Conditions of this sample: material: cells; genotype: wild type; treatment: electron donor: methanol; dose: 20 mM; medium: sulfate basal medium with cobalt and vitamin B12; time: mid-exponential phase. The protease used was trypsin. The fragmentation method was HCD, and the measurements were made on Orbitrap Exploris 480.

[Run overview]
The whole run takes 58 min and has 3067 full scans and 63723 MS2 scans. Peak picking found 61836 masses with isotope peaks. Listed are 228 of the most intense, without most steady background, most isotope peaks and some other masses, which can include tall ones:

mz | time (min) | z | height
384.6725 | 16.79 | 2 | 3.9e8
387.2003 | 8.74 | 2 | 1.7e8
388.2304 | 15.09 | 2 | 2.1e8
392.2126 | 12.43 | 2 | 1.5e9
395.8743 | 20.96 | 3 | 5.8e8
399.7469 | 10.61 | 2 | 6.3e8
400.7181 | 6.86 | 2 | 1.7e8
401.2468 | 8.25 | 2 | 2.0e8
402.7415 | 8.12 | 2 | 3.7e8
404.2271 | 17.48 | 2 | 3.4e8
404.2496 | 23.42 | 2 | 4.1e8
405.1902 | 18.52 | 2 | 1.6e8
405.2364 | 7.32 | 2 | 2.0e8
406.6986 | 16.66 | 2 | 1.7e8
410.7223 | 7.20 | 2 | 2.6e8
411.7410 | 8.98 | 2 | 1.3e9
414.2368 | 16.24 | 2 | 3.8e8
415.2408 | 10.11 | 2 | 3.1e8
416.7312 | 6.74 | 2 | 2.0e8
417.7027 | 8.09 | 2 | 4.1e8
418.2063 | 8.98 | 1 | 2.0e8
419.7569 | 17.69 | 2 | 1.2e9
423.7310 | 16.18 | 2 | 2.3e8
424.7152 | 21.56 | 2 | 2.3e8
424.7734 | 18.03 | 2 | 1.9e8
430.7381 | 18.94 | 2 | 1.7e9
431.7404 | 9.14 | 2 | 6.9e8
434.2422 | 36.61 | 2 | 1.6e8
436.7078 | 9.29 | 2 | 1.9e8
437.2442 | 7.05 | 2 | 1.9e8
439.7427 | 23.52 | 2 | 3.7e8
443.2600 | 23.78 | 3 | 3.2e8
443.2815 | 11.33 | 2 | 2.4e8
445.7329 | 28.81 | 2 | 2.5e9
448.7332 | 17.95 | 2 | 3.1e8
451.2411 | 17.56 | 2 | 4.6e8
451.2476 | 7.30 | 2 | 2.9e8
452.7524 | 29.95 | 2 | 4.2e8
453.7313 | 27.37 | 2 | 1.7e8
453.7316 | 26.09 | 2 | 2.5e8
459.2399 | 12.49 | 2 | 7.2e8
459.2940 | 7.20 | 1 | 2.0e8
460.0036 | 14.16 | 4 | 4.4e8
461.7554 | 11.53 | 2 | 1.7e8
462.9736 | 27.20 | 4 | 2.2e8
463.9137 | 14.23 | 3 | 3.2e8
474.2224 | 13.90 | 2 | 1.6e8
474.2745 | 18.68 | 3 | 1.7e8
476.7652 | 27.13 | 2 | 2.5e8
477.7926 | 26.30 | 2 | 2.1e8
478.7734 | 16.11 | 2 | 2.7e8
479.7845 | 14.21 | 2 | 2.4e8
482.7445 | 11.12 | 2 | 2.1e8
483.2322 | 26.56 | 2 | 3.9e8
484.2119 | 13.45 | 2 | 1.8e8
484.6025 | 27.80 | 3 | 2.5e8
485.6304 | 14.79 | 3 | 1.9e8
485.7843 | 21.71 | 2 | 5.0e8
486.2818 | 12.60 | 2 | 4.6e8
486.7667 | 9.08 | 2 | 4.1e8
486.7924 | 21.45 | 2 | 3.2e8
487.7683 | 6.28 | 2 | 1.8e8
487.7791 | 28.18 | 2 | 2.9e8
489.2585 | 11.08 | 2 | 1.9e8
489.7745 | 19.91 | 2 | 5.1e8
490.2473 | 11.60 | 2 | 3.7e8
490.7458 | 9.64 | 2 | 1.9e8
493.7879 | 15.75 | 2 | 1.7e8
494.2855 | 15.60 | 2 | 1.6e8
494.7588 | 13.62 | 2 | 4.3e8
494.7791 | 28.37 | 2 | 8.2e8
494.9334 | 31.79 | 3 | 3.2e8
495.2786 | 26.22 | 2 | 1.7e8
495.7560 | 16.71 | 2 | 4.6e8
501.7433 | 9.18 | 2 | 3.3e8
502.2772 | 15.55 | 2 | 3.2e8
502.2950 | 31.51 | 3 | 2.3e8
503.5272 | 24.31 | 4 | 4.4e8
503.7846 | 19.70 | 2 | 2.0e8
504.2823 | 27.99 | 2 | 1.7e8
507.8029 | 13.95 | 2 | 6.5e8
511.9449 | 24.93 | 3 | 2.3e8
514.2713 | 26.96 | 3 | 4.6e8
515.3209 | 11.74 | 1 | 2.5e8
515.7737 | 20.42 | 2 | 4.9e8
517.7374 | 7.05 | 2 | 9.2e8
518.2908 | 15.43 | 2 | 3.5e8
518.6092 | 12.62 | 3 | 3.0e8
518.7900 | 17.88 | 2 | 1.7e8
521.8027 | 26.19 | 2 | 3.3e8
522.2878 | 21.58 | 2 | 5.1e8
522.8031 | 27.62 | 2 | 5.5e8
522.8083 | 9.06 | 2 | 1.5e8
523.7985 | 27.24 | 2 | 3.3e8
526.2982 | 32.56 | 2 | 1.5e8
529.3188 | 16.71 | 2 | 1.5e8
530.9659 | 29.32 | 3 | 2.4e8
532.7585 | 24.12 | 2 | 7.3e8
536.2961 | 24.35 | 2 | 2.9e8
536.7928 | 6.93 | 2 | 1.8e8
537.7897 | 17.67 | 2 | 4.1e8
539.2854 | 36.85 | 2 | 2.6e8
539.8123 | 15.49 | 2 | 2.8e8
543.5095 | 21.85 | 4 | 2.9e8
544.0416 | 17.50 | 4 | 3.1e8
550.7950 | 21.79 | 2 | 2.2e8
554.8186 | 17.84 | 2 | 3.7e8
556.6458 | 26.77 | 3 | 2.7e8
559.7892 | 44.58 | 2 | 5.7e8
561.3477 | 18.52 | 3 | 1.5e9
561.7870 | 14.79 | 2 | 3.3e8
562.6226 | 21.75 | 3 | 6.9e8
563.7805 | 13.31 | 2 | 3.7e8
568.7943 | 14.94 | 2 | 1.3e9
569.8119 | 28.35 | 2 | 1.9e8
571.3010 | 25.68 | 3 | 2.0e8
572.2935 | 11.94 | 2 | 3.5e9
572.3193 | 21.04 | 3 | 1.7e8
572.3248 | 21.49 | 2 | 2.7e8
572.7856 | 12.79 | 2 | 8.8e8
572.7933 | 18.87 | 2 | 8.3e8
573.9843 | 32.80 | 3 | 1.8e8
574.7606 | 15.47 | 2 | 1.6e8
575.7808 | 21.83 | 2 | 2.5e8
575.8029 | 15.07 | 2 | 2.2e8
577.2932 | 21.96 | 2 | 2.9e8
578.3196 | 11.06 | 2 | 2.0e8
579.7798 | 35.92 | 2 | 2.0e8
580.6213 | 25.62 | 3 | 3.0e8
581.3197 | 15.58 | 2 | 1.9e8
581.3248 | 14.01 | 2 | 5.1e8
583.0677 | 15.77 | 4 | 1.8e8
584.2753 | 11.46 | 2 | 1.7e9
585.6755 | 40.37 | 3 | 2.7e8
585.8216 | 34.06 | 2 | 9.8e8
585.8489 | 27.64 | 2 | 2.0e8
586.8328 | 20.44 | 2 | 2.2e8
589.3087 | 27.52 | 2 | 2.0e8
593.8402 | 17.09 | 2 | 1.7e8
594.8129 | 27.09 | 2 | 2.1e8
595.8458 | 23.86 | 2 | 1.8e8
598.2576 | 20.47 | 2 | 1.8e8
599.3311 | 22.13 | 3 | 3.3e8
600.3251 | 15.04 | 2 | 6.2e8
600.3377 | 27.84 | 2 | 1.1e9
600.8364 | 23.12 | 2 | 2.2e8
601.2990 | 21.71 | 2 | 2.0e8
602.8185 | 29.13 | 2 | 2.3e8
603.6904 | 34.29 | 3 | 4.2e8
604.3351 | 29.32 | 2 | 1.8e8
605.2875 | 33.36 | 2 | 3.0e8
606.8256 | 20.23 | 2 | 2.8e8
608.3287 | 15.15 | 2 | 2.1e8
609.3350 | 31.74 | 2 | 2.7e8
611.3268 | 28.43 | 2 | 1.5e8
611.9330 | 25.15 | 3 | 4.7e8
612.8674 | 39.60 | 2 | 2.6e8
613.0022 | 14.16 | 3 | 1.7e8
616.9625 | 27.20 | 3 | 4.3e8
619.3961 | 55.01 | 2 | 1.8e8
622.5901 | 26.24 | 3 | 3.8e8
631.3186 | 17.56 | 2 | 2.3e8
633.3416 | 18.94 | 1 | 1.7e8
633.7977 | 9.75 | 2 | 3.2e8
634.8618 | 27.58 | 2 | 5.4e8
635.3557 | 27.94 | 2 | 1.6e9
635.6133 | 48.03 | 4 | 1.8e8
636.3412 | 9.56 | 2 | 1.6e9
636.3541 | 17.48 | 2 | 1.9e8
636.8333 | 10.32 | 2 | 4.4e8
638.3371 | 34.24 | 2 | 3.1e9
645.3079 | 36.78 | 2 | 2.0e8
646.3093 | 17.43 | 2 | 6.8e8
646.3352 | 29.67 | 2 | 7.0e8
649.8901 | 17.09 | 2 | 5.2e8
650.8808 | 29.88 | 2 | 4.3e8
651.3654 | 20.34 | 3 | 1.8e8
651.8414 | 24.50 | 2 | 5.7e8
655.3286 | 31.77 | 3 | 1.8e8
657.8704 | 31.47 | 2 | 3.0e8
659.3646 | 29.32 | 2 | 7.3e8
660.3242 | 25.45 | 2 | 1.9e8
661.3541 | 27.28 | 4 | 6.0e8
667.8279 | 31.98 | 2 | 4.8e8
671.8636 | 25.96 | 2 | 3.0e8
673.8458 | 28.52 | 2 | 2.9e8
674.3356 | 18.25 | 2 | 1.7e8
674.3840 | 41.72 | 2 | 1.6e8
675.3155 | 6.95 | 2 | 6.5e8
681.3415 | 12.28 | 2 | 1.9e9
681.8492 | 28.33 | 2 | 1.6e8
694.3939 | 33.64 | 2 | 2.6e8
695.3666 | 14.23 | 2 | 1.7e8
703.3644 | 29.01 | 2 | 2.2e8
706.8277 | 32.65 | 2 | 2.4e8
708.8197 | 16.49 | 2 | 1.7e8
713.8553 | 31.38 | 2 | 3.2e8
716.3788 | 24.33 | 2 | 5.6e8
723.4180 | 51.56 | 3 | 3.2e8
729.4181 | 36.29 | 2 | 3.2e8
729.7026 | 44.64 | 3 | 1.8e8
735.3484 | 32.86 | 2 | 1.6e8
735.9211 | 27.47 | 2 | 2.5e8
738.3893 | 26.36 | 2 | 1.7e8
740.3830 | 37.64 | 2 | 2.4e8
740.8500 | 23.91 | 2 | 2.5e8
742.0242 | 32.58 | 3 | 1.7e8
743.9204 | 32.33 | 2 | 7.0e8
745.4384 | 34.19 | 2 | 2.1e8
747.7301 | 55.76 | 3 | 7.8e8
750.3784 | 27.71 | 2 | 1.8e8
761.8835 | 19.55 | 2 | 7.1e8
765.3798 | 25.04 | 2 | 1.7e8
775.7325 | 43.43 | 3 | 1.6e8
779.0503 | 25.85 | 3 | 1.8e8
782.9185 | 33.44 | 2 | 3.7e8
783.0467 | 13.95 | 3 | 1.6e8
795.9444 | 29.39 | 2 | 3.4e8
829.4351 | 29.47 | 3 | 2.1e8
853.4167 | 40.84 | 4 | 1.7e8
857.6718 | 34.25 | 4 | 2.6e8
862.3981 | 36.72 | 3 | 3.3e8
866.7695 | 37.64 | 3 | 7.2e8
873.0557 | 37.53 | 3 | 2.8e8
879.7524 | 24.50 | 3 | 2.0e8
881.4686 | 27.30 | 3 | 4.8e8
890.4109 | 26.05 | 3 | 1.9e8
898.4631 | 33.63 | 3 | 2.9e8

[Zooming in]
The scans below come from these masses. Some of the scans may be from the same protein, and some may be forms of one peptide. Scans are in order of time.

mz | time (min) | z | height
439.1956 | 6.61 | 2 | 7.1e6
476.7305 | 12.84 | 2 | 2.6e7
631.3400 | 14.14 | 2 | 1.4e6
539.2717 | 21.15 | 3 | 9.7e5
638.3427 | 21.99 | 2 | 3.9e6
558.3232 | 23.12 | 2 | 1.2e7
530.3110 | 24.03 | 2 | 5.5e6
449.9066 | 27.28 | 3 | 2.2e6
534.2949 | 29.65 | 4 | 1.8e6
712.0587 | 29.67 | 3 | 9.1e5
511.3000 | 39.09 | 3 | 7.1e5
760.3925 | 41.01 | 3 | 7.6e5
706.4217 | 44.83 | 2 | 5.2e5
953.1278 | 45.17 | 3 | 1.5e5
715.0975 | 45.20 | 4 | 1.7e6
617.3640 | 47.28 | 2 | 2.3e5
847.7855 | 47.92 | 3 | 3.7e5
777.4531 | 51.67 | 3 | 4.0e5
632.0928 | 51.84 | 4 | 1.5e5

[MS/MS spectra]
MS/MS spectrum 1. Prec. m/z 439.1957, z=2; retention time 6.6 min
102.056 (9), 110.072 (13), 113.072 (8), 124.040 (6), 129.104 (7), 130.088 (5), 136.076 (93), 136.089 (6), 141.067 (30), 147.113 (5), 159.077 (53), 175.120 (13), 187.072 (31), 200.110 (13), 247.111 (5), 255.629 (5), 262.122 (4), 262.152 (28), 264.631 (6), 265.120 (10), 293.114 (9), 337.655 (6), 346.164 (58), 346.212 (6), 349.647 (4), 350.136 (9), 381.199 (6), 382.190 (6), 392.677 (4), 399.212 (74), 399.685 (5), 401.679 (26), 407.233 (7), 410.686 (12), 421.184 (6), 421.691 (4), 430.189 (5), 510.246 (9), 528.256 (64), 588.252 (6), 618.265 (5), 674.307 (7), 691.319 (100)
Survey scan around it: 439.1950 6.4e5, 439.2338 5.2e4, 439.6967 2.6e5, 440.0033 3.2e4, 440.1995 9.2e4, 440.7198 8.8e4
Peaks accounted for:
mz,ion
102.06,imm(E)
110.07,imm(H)
136.08,imm(Y)
159.08,a2
175.12,y1
187.07,b2
255.63,y4-18^2
262.15,y2
264.63,y4^2
265.12,internal EY-28
293.11,internal EY
346.16,y5^2
350.14,b3
381.20,y3-18
399.21,y3
401.68,y6-18^2
410.69,y6^2
430.19,p-18^2
510.25,y4-18
528.26,y4
691.32,y5
Leading candidate: GEYEHSR
Match confidence: 99%

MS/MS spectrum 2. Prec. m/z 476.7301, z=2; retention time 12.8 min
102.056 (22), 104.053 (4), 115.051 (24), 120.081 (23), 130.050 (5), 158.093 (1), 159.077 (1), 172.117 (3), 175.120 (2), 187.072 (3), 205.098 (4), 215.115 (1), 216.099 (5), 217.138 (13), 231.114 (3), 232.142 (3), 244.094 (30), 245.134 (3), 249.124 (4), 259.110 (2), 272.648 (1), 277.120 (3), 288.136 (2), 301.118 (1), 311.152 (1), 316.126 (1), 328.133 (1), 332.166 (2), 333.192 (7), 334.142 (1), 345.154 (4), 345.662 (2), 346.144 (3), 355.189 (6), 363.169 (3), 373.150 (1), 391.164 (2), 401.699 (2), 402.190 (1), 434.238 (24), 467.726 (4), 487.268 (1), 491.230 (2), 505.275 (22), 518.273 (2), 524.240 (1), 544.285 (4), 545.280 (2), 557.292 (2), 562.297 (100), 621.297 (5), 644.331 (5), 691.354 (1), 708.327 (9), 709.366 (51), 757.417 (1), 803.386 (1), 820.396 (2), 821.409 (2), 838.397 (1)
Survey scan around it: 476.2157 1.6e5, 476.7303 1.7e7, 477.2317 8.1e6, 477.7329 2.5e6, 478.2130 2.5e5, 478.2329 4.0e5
Peaks accounted for:
mz,ion
102.06,imm(E)
115.05,b2
120.08,imm(F)
158.09,y1-17
159.08,internal TG
175.12,y1
187.07,internal GE
205.10,internal FG
215.12,y2-17
216.10,a3
232.14,y2
244.09,b3
249.12,internal EF-28
259.11,internal EF-18
272.65,y6-18^2
277.12,internal EF
333.19,y3
334.14,internal GEF
355.19,y7^2
363.17,a4
373.15,b4-18
391.16,b4
434.24,y4
467.73,p-18^2
487.27,y5-18
505.28,y5
544.29,y6-18
562.30,y6
691.35,y7-18
709.37,y7
820.40,y8-18
Leading candidate: GGEFGATTGR
Match confidence: 99%

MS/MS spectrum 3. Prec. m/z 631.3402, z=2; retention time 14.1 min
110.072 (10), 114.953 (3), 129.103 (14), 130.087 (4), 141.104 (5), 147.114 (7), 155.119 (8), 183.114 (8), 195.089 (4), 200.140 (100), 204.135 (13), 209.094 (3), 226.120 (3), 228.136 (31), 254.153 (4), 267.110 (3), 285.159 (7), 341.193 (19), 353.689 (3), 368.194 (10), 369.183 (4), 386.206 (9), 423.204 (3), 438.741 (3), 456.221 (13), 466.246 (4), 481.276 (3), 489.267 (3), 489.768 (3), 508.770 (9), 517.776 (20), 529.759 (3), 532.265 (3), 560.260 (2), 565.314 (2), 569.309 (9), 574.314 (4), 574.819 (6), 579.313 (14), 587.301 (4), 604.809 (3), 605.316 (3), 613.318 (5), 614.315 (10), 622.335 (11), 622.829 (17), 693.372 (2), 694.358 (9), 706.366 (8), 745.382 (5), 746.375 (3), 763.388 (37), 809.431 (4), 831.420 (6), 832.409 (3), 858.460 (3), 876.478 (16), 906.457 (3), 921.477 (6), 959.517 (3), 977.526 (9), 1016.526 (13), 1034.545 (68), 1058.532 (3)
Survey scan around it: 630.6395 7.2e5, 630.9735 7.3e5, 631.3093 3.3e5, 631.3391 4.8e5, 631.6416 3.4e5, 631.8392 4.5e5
Peaks accounted for: -
Leading candidate: none found

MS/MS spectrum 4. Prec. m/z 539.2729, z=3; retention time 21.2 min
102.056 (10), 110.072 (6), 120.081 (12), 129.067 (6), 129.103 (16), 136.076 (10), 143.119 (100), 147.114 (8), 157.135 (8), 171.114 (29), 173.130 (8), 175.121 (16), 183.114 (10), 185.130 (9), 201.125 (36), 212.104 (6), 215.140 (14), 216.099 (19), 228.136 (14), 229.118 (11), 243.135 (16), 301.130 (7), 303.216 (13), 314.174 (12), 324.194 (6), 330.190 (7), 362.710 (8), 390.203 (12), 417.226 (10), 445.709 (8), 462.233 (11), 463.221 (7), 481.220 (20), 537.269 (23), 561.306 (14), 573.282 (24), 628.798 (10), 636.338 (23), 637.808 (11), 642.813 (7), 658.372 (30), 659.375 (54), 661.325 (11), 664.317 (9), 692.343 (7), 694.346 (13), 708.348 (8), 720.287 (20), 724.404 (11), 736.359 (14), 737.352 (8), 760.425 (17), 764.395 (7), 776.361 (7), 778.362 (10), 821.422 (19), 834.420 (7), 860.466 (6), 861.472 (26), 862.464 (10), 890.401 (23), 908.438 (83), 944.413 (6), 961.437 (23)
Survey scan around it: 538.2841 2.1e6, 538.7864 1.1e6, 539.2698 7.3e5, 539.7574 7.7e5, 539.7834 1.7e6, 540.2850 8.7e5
Peaks accounted for:
mz,ion
102.06,a1
175.12,y1
201.13,a2
229.12,b2
303.22,y2
314.17,internal LEA
324.19,b3-18
445.71,y7^2
481.22,y8^2
573.28,y10^2
628.80,y11-18^2
637.81,y11^2
661.33,y5
694.35,y12^2
776.36,y6
890.40,y7
944.41,y8-17
961.44,y8
Leading candidate: EVLEALANDQDDKR
Match confidence: 99%
Likely also present: GLSGQVFGGEK (2+), giving y1 147.11, b2 171.11, y4 390.20, y5 537.27, y6 636.34, y7 764.40, y8 821.42

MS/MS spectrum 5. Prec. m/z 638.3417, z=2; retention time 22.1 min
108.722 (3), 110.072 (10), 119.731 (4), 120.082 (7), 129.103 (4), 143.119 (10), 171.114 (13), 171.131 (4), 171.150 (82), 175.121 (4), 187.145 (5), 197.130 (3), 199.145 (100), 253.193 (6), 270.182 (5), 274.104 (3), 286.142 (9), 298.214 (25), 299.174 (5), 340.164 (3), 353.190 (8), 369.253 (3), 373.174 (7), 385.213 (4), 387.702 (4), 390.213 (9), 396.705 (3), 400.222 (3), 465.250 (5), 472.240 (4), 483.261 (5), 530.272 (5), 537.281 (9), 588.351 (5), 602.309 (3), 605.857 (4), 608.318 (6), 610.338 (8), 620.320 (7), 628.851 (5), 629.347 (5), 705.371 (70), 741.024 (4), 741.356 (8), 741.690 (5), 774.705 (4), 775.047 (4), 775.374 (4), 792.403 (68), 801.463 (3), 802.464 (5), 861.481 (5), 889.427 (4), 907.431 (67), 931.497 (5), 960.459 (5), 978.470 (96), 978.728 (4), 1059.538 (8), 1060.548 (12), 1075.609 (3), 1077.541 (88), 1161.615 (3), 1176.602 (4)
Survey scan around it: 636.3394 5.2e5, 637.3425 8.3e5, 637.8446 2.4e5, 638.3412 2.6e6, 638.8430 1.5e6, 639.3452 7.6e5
Peaks accounted for:
mz,ion
120.08,imm(F)
143.12,internal VA-28
171.11,internal VA
171.15,a2
175.12,y1
199.15,b2
270.18,internal VVA
274.10,internal ADS
286.14,internal VAD
298.21,b3
353.19,y7^2
369.25,b4
373.17,internal VADS
385.21,internal VVAD
387.70,y8-18^2
390.21,y4
396.71,y8^2
530.27,y11-18^2
537.28,y5
608.32,y6
705.37,y7
775.37,y8-17
792.40,y8
889.43,y9-18
907.43,y9
960.46,y10-18
978.47,y10
1077.54,y11
1176.60,y12
Leading candidate: VVVADSPAFGTGR
Match confidence: 99%

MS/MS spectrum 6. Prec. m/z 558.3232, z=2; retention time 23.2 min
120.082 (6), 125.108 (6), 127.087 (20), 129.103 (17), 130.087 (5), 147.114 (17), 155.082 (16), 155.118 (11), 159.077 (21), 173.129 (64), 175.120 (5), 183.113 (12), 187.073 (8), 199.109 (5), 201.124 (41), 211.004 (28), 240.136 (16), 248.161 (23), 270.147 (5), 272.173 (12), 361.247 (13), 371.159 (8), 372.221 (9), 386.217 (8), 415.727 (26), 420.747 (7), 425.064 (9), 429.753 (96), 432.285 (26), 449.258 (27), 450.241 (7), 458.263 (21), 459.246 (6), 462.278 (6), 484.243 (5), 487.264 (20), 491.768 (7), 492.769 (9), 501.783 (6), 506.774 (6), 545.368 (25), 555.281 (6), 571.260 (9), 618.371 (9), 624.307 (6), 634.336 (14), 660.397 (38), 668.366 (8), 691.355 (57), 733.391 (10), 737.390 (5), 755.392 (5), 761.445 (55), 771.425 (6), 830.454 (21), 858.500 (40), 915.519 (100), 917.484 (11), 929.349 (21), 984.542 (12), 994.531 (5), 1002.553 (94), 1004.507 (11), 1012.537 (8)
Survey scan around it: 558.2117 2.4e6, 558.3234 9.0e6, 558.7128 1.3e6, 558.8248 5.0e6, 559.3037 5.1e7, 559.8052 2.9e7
Peaks accounted for:
mz,ion
127.09,internal GP-28
129.10,y1-18
130.09,y1-17
147.11,y1
155.08,internal GP
173.13,a2
183.11,b2-18
199.11,internal PT
201.12,b2
240.14,b3-18
248.16,y2
361.25,y3
371.16,internal GPTD
372.22,y7-18^2
420.75,y8-18^2
429.75,y8^2
432.29,y4
449.26,y9-18^2
458.26,y9^2
501.78,y10^2
545.37,y5
660.40,y6
737.39,b8-18
755.39,b8
761.45,y7
858.50,y8
915.52,y9
984.54,y10-18
1002.55,y10
Leading candidate: LSGPTDIALTK
Match confidence: 99%
Likely also present: LSSPDGVAMIK (2+), giving y4 462.28, y6 618.37, y7 733.39, y8 830.45, y9 917.48, y10 1004.51

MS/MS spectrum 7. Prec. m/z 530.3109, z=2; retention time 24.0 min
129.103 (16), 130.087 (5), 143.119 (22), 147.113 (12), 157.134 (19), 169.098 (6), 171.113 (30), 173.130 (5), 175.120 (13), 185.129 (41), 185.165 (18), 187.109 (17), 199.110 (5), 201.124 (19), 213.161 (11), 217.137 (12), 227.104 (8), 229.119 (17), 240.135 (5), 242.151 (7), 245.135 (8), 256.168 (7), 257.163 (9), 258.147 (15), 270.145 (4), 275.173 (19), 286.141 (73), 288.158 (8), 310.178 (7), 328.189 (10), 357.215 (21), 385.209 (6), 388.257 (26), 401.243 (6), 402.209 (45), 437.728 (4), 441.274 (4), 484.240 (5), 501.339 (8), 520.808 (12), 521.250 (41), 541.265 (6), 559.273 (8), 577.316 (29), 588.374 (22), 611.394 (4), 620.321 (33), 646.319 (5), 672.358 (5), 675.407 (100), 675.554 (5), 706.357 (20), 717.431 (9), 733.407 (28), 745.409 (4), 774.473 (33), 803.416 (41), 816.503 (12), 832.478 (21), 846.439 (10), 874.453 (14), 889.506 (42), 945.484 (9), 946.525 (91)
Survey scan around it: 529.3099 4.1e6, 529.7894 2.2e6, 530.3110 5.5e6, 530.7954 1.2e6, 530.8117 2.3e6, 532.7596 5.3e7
Peaks accounted for:
mz,ion
129.10,y1-18
130.09,y1-17
143.12,a2
147.11,y1
169.10,internal VS-18
171.11,b2
173.13,internal SI-28
187.11,internal VS
201.12,internal SI
242.15,internal IQ
257.16,y2-18
258.15,a3
270.15,internal SSI-18
275.17,y2
286.14,b3
288.16,internal SSI
357.22,a4
385.21,b4
388.26,y3
401.24,internal SSII
501.34,y4
541.27,b6-18
559.27,b6
588.37,y5
672.36,b7
675.41,y6
774.47,y7
889.51,y8
946.53,y9
Leading candidate: LGDVSSIIQK
Match confidence: 99%

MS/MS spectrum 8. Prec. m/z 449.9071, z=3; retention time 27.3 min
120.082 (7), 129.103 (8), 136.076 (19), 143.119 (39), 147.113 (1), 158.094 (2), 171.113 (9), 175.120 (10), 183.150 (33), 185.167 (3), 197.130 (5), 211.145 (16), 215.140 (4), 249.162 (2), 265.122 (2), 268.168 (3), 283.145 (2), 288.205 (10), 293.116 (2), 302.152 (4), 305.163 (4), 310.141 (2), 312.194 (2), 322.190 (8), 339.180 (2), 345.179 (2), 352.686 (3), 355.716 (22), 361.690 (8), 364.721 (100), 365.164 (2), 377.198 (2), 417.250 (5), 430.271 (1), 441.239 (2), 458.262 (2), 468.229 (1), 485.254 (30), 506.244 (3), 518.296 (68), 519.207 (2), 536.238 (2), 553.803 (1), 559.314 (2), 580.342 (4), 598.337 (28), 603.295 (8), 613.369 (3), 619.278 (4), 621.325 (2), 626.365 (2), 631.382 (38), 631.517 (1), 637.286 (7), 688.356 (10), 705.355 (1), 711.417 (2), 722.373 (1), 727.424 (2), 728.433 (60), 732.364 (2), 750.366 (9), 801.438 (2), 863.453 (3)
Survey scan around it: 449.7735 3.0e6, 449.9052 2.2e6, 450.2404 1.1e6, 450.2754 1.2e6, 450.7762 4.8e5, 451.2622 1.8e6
Peaks accounted for: -
Leading candidate: unknown

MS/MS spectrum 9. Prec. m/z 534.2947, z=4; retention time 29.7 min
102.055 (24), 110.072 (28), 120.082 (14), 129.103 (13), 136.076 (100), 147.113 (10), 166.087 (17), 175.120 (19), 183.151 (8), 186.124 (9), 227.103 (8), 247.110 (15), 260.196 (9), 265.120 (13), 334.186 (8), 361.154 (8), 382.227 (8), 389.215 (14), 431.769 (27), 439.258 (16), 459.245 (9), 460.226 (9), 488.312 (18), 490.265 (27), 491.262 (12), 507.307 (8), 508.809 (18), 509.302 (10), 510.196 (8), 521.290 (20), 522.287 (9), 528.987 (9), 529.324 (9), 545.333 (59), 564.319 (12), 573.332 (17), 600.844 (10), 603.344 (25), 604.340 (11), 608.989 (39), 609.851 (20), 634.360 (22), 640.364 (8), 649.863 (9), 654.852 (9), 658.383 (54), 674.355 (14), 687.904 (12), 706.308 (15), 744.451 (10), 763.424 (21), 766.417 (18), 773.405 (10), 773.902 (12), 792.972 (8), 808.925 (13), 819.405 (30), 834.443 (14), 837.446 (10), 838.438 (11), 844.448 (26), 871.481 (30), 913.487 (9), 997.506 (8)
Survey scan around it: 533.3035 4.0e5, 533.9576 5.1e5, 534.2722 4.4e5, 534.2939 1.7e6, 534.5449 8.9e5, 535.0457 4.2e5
Peaks accounted for:
mz,ion
102.06,imm(E)
110.07,imm(H)
136.08,imm(Y)
175.12,y1
183.15,a2
227.10,internal PE
431.77,y7^2
439.26,y11^3
488.31,y8^2
545.33,y9^2
600.84,y10-18^2
608.99,y16^3
609.85,y10^2
649.86,y11-17^2
658.38,y11^2
674.36,y18^3
773.41,y13^2
773.90,y13^2+i
808.93,y14^2
819.41,b8
844.45,y15^2
Leading candidate: IPVHAADDPENIVGIVYRR
Match confidence: 99%
Likely also present: HVGAVGLEAYLTGQGK (3+), giving y1 147.11, y4 389.22, y5 490.27, b6 521.29, y7 766.42, y8 837.45

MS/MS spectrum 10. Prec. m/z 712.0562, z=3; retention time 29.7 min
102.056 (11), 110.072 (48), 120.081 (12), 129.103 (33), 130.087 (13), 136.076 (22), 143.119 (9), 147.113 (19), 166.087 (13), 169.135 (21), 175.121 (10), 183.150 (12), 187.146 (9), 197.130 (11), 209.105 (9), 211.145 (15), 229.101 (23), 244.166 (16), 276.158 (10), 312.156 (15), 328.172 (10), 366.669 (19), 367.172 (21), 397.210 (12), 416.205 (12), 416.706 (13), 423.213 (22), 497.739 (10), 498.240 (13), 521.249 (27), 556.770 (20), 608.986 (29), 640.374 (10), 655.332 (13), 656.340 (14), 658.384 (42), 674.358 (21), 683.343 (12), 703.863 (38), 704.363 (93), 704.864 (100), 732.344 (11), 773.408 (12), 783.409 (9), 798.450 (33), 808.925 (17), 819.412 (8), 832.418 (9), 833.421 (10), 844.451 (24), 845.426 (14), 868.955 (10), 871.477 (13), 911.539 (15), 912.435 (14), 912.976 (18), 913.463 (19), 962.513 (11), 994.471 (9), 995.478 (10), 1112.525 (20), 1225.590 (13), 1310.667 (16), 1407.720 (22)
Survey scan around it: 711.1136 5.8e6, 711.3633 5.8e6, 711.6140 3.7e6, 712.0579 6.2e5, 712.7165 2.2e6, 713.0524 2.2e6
Same neutral mass as scan 9, in a different charge state and at about the same time. The peaks in common include scan 9's b8, y1, y11^2, y13^2, y14^2, y15^2, y16^3 and y18^3.
Peaks accounted for:
mz,ion
102.06,imm(E)
110.07,imm(H)
136.08,imm(Y)
175.12,y1
183.15,a2
211.15,b2
608.99,y16^3
658.38,y11^2
674.36,y18^3
773.41,y13^2
808.93,y14^2
819.41,b8
844.45,y15^2
912.98,y16^2
962.51,y17^2
Leading candidate: IPVHAADDPENIVGIVYRR
Match confidence: 90%

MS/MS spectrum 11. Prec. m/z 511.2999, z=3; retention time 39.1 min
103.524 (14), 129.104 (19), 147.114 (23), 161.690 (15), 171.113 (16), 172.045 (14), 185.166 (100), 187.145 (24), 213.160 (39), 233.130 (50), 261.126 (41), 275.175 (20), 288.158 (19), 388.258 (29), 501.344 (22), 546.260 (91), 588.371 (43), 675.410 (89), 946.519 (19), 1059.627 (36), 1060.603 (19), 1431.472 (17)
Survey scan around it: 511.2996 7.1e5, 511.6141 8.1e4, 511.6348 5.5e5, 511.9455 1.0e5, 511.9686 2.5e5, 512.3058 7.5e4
Against scan 7, the neutral mass is about 472.27 Da heavier. Recurring here: that scan's y1, y2, y3, y4, y5, y6 and y9.
Peaks accounted for:
mz,ion
129.10,y1-18
147.11,y1
171.11,internal LG
185.17,a2
213.16,b2
233.13,internal PY-28
261.13,internal PY
275.18,y2
288.16,internal SSI
388.26,y3
501.34,y4
546.26,internal PYLGD
588.37,y5
675.41,y6
946.52,y9
1059.63,y10
Leading candidate: LVPYLGDVSSIIQK
Match confidence: 99%

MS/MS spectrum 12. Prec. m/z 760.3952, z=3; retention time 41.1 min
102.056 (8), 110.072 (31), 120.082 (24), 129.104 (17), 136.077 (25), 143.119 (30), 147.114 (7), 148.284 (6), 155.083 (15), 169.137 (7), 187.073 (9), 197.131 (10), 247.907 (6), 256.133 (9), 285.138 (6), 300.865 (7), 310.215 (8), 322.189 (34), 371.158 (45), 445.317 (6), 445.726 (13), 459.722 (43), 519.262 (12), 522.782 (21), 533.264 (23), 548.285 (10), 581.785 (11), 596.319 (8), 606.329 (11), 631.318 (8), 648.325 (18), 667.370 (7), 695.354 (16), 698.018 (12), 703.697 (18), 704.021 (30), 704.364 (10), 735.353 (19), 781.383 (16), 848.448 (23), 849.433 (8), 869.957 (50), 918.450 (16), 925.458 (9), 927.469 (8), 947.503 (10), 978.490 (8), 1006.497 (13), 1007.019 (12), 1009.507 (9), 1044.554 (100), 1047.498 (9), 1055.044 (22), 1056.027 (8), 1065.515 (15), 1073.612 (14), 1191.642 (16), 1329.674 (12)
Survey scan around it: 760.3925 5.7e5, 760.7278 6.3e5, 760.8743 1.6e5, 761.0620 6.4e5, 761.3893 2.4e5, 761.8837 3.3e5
Peaks accounted for:
mz,ion
102.06,imm(E)
110.07,imm(H)
120.08,imm(F)
143.12,a2
256.13,internal PGT
310.22,internal PVL
322.19,y2
371.16,internal PGTD
522.78,y9^2
548.29,internal PAELH
596.32,y10^2
648.33,y5
695.35,internal PAELHF
735.35,y6
848.45,y7
869.96,y15^2
918.45,y16-18^2
927.47,y16^2
947.50,y8
1006.50,y18^2
1044.55,y9
1055.04,y19^2
1191.64,y10
Leading candidate: GLPGTDPAELHFPVLSPNDFR
Match confidence: 90%

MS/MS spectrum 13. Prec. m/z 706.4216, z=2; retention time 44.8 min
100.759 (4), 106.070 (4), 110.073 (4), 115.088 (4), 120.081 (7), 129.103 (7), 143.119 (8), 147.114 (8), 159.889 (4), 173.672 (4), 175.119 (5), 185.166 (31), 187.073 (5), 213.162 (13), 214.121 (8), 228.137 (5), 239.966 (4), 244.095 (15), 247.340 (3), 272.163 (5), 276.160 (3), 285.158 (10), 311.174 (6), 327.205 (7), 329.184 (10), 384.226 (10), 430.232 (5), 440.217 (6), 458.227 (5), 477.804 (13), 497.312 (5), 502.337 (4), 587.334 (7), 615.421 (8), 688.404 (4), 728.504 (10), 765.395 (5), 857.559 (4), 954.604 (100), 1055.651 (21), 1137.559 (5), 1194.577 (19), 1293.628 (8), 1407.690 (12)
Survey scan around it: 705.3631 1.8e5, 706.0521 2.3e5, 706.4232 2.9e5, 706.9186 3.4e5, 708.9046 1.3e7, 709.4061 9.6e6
Peaks accounted for:
mz,ion
175.12,y1
187.07,b2
244.10,b3
272.16,internal GLT
430.23,a5
440.22,b5-18
458.23,b5
477.80,y8^2
502.34,y4
615.42,y5
728.50,y6
857.56,y7
954.60,y8
1055.65,y9
Leading candidate: ADGLTPELLTILR
Match confidence: 90%
Likely also present: IVGGVAVINVGAATETEMKEK (3+), giving y1 147.11, b2 213.16, b4 327.21, b6 497.31, y11 1194.58, y13 1407.69

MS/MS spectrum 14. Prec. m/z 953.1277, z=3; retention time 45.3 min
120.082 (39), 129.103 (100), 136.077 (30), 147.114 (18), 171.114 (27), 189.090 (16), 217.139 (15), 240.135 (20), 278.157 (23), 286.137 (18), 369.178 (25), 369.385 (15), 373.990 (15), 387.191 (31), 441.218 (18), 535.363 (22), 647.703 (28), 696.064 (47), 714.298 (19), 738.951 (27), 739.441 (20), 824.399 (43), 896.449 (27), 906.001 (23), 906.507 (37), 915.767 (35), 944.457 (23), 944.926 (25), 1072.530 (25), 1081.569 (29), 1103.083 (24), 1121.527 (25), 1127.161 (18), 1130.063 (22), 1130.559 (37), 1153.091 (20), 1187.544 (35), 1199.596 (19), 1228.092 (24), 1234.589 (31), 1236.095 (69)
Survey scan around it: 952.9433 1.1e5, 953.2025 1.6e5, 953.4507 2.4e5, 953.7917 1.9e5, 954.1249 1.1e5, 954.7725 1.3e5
Peaks accounted for: -
Leading candidate: none found

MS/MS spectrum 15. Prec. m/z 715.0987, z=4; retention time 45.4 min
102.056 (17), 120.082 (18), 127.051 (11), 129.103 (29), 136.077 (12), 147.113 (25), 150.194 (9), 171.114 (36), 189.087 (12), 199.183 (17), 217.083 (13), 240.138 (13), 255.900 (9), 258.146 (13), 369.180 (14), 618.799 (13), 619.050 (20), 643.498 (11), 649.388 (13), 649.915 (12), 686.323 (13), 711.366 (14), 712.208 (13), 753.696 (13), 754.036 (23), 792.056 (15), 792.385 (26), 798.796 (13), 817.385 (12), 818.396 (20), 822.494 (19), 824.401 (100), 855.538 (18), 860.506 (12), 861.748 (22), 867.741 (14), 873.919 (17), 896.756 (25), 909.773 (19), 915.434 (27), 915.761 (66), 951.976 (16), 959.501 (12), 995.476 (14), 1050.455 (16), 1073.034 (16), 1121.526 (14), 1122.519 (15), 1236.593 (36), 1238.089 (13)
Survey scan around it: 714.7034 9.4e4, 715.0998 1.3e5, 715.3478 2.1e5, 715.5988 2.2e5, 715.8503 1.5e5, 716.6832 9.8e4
Peaks accounted for: -
Leading candidate: unassigned

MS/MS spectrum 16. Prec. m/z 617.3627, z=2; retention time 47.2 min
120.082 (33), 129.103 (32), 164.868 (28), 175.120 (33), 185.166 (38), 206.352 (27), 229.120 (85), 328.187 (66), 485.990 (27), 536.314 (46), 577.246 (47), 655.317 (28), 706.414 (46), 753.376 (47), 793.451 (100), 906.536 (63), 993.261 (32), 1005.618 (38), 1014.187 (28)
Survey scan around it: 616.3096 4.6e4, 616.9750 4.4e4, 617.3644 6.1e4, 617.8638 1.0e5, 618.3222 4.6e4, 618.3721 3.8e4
Peaks accounted for:
mz,ion
120.08,imm(F)
129.10,y1-18
229.12,b2
328.19,b3
536.31,y4
706.41,y6
793.45,y7
906.54,y8
1005.62,y9
Leading candidate: LDVLSGLFEIK
Match confidence: 99%

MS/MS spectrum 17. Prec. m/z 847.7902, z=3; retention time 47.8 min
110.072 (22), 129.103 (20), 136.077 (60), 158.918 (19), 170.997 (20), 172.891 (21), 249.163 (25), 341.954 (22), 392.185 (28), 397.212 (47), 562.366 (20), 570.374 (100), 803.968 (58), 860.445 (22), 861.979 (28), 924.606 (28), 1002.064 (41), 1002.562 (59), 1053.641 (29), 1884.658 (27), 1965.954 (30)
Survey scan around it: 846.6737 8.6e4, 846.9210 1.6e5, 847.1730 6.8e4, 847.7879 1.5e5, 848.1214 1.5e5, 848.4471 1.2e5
Peaks accounted for:
mz,ion
136.08,imm(Y)
249.16,a2
392.19,b3
397.21,internal PALD
570.37,y5
803.97,y14^2
924.61,y8
1002.06,y18^2
1002.56,y18^2+i
1053.64,y9
Leading candidate: LYDM[Oxidation]PALDPDEVLEQILPVAKR
Match confidence: 90%

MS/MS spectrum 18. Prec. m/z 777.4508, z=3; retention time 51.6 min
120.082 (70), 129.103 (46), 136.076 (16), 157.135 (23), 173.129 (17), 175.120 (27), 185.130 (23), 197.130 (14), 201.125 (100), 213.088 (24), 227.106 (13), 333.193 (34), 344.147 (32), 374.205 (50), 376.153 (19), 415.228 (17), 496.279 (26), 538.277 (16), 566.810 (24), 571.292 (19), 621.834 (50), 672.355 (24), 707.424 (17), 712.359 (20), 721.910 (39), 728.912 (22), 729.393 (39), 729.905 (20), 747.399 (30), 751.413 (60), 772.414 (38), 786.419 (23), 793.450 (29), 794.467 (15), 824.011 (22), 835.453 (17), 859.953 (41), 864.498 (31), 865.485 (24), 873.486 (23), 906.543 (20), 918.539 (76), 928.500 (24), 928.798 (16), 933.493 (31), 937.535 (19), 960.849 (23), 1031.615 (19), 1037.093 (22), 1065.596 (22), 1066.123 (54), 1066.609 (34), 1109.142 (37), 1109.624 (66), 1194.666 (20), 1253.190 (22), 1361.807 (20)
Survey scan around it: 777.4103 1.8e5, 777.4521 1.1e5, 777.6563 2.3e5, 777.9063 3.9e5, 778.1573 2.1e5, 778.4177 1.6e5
Relative to scan 6, this peptide measures about 1214.70 Da heavier. Shared peaks include that scan's b2. Moved by the same mass, divided by the ion's charge: that scan's y1 to 1361.81 (y12 here), y8^2 to 1037.09 (y19^2 here), y9^2 to 1065.60 (y20^2 here), y10^2 to 1109.14 (y21^2 here).
Peaks accounted for:
mz,ion
120.08,imm(F)
129.10,y1-18
173.13,a2
201.13,b2
793.45,y7
824.01,y15^2
906.54,y8
1037.09,y19^2
1065.60,y20^2
1109.14,y21^2
1361.81,y12
Leading candidate: LSGPTDIALTKLDVLSGLFEIK
Match confidence: 85%

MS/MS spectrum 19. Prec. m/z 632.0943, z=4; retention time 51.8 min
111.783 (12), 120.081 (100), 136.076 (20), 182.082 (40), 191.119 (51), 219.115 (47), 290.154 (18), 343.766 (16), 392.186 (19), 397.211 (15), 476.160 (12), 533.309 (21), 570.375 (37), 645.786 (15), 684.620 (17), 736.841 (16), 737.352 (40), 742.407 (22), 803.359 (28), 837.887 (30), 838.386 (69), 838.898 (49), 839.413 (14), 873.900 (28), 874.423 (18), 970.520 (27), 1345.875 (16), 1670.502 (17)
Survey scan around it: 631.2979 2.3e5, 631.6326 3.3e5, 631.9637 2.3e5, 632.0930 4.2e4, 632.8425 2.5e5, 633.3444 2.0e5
Peaks accounted for:
mz,ion
136.08,imm(Y)
392.19,b3
570.38,y5
Leading candidate: LYDMPALDPDEVLEQILPVAKR
Match confidence: 60%

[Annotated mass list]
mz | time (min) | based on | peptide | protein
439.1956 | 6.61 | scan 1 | GEYEHSR | glyQ
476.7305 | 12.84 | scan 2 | GGEFGATTGR | purA
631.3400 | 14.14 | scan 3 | no label | -
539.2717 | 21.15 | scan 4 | EVLEALANDQDDKR | HlyC/CorC family transporter (A0A4P6HKJ2)
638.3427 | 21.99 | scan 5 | VVVADSPAFGTGR | DUF362 domain-containing protein (A0A4V0YQX1)
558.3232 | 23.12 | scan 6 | LSGPTDIALTK | purA
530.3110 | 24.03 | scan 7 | LGDVSSIIQK | purA
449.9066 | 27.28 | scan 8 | no label | -
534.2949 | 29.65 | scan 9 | IPVHAADDPENIVGIVYRR | HlyC/CorC family transporter (A0A4P6HKJ2)
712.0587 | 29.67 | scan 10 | IPVHAADDPENIVGIVYRR | HlyC/CorC family transporter (A0A4P6HKJ2)
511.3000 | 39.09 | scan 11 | LVPYLGDVSSIIQK | purA
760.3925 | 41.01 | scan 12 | GLPGTDPAELHFPVLSPNDFR | DUF362 domain-containing protein (A0A4V0YQX1)
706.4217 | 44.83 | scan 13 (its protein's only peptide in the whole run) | ADGLTPELLTILR | Radical SAM protein (A0A4P6HHT3) (rests on one peptide)
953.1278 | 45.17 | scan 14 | no label | -
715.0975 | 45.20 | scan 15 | no label | -
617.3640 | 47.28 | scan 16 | LDVLSGLFEIK | purA
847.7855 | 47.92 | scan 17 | LYDM[Oxidation]PALDPDEVLEQILPVAKR | purA
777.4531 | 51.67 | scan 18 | LSGPTDIALTKLDVLSGLFEIK | purA
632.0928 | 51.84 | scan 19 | LYDMPALDPDEVLEQILPVAKR (uncertain) | purA, if the peptide is right

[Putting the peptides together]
- Scans 2, 6, 7, 11, 16, 17 and 18: 7 peptides of Adenylosuccinate synthetase (purA, A0A4P6HPE7, Solidesulfovibrio carbinolicus). These scans cover residues 188-223, 307-316 and 334-355 of its 438 residues. Scan 19 may belong here too.
- Scans 4, 9 and 10: 2 peptides of HlyC/CorC family transporter (C3Y92_10840, A0A4P6HKJ2, Solidesulfovibrio carbinolicus). These scans cover residues 229-261 of its 353 residues.
- Scans 5 and 12: 2 peptides of DUF362 domain-containing protein (C3Y92_11340, A0A4V0YQX1, Solidesulfovibrio carbinolicus). These scans cover residues 75-87 and 253-273 of its 309 residues.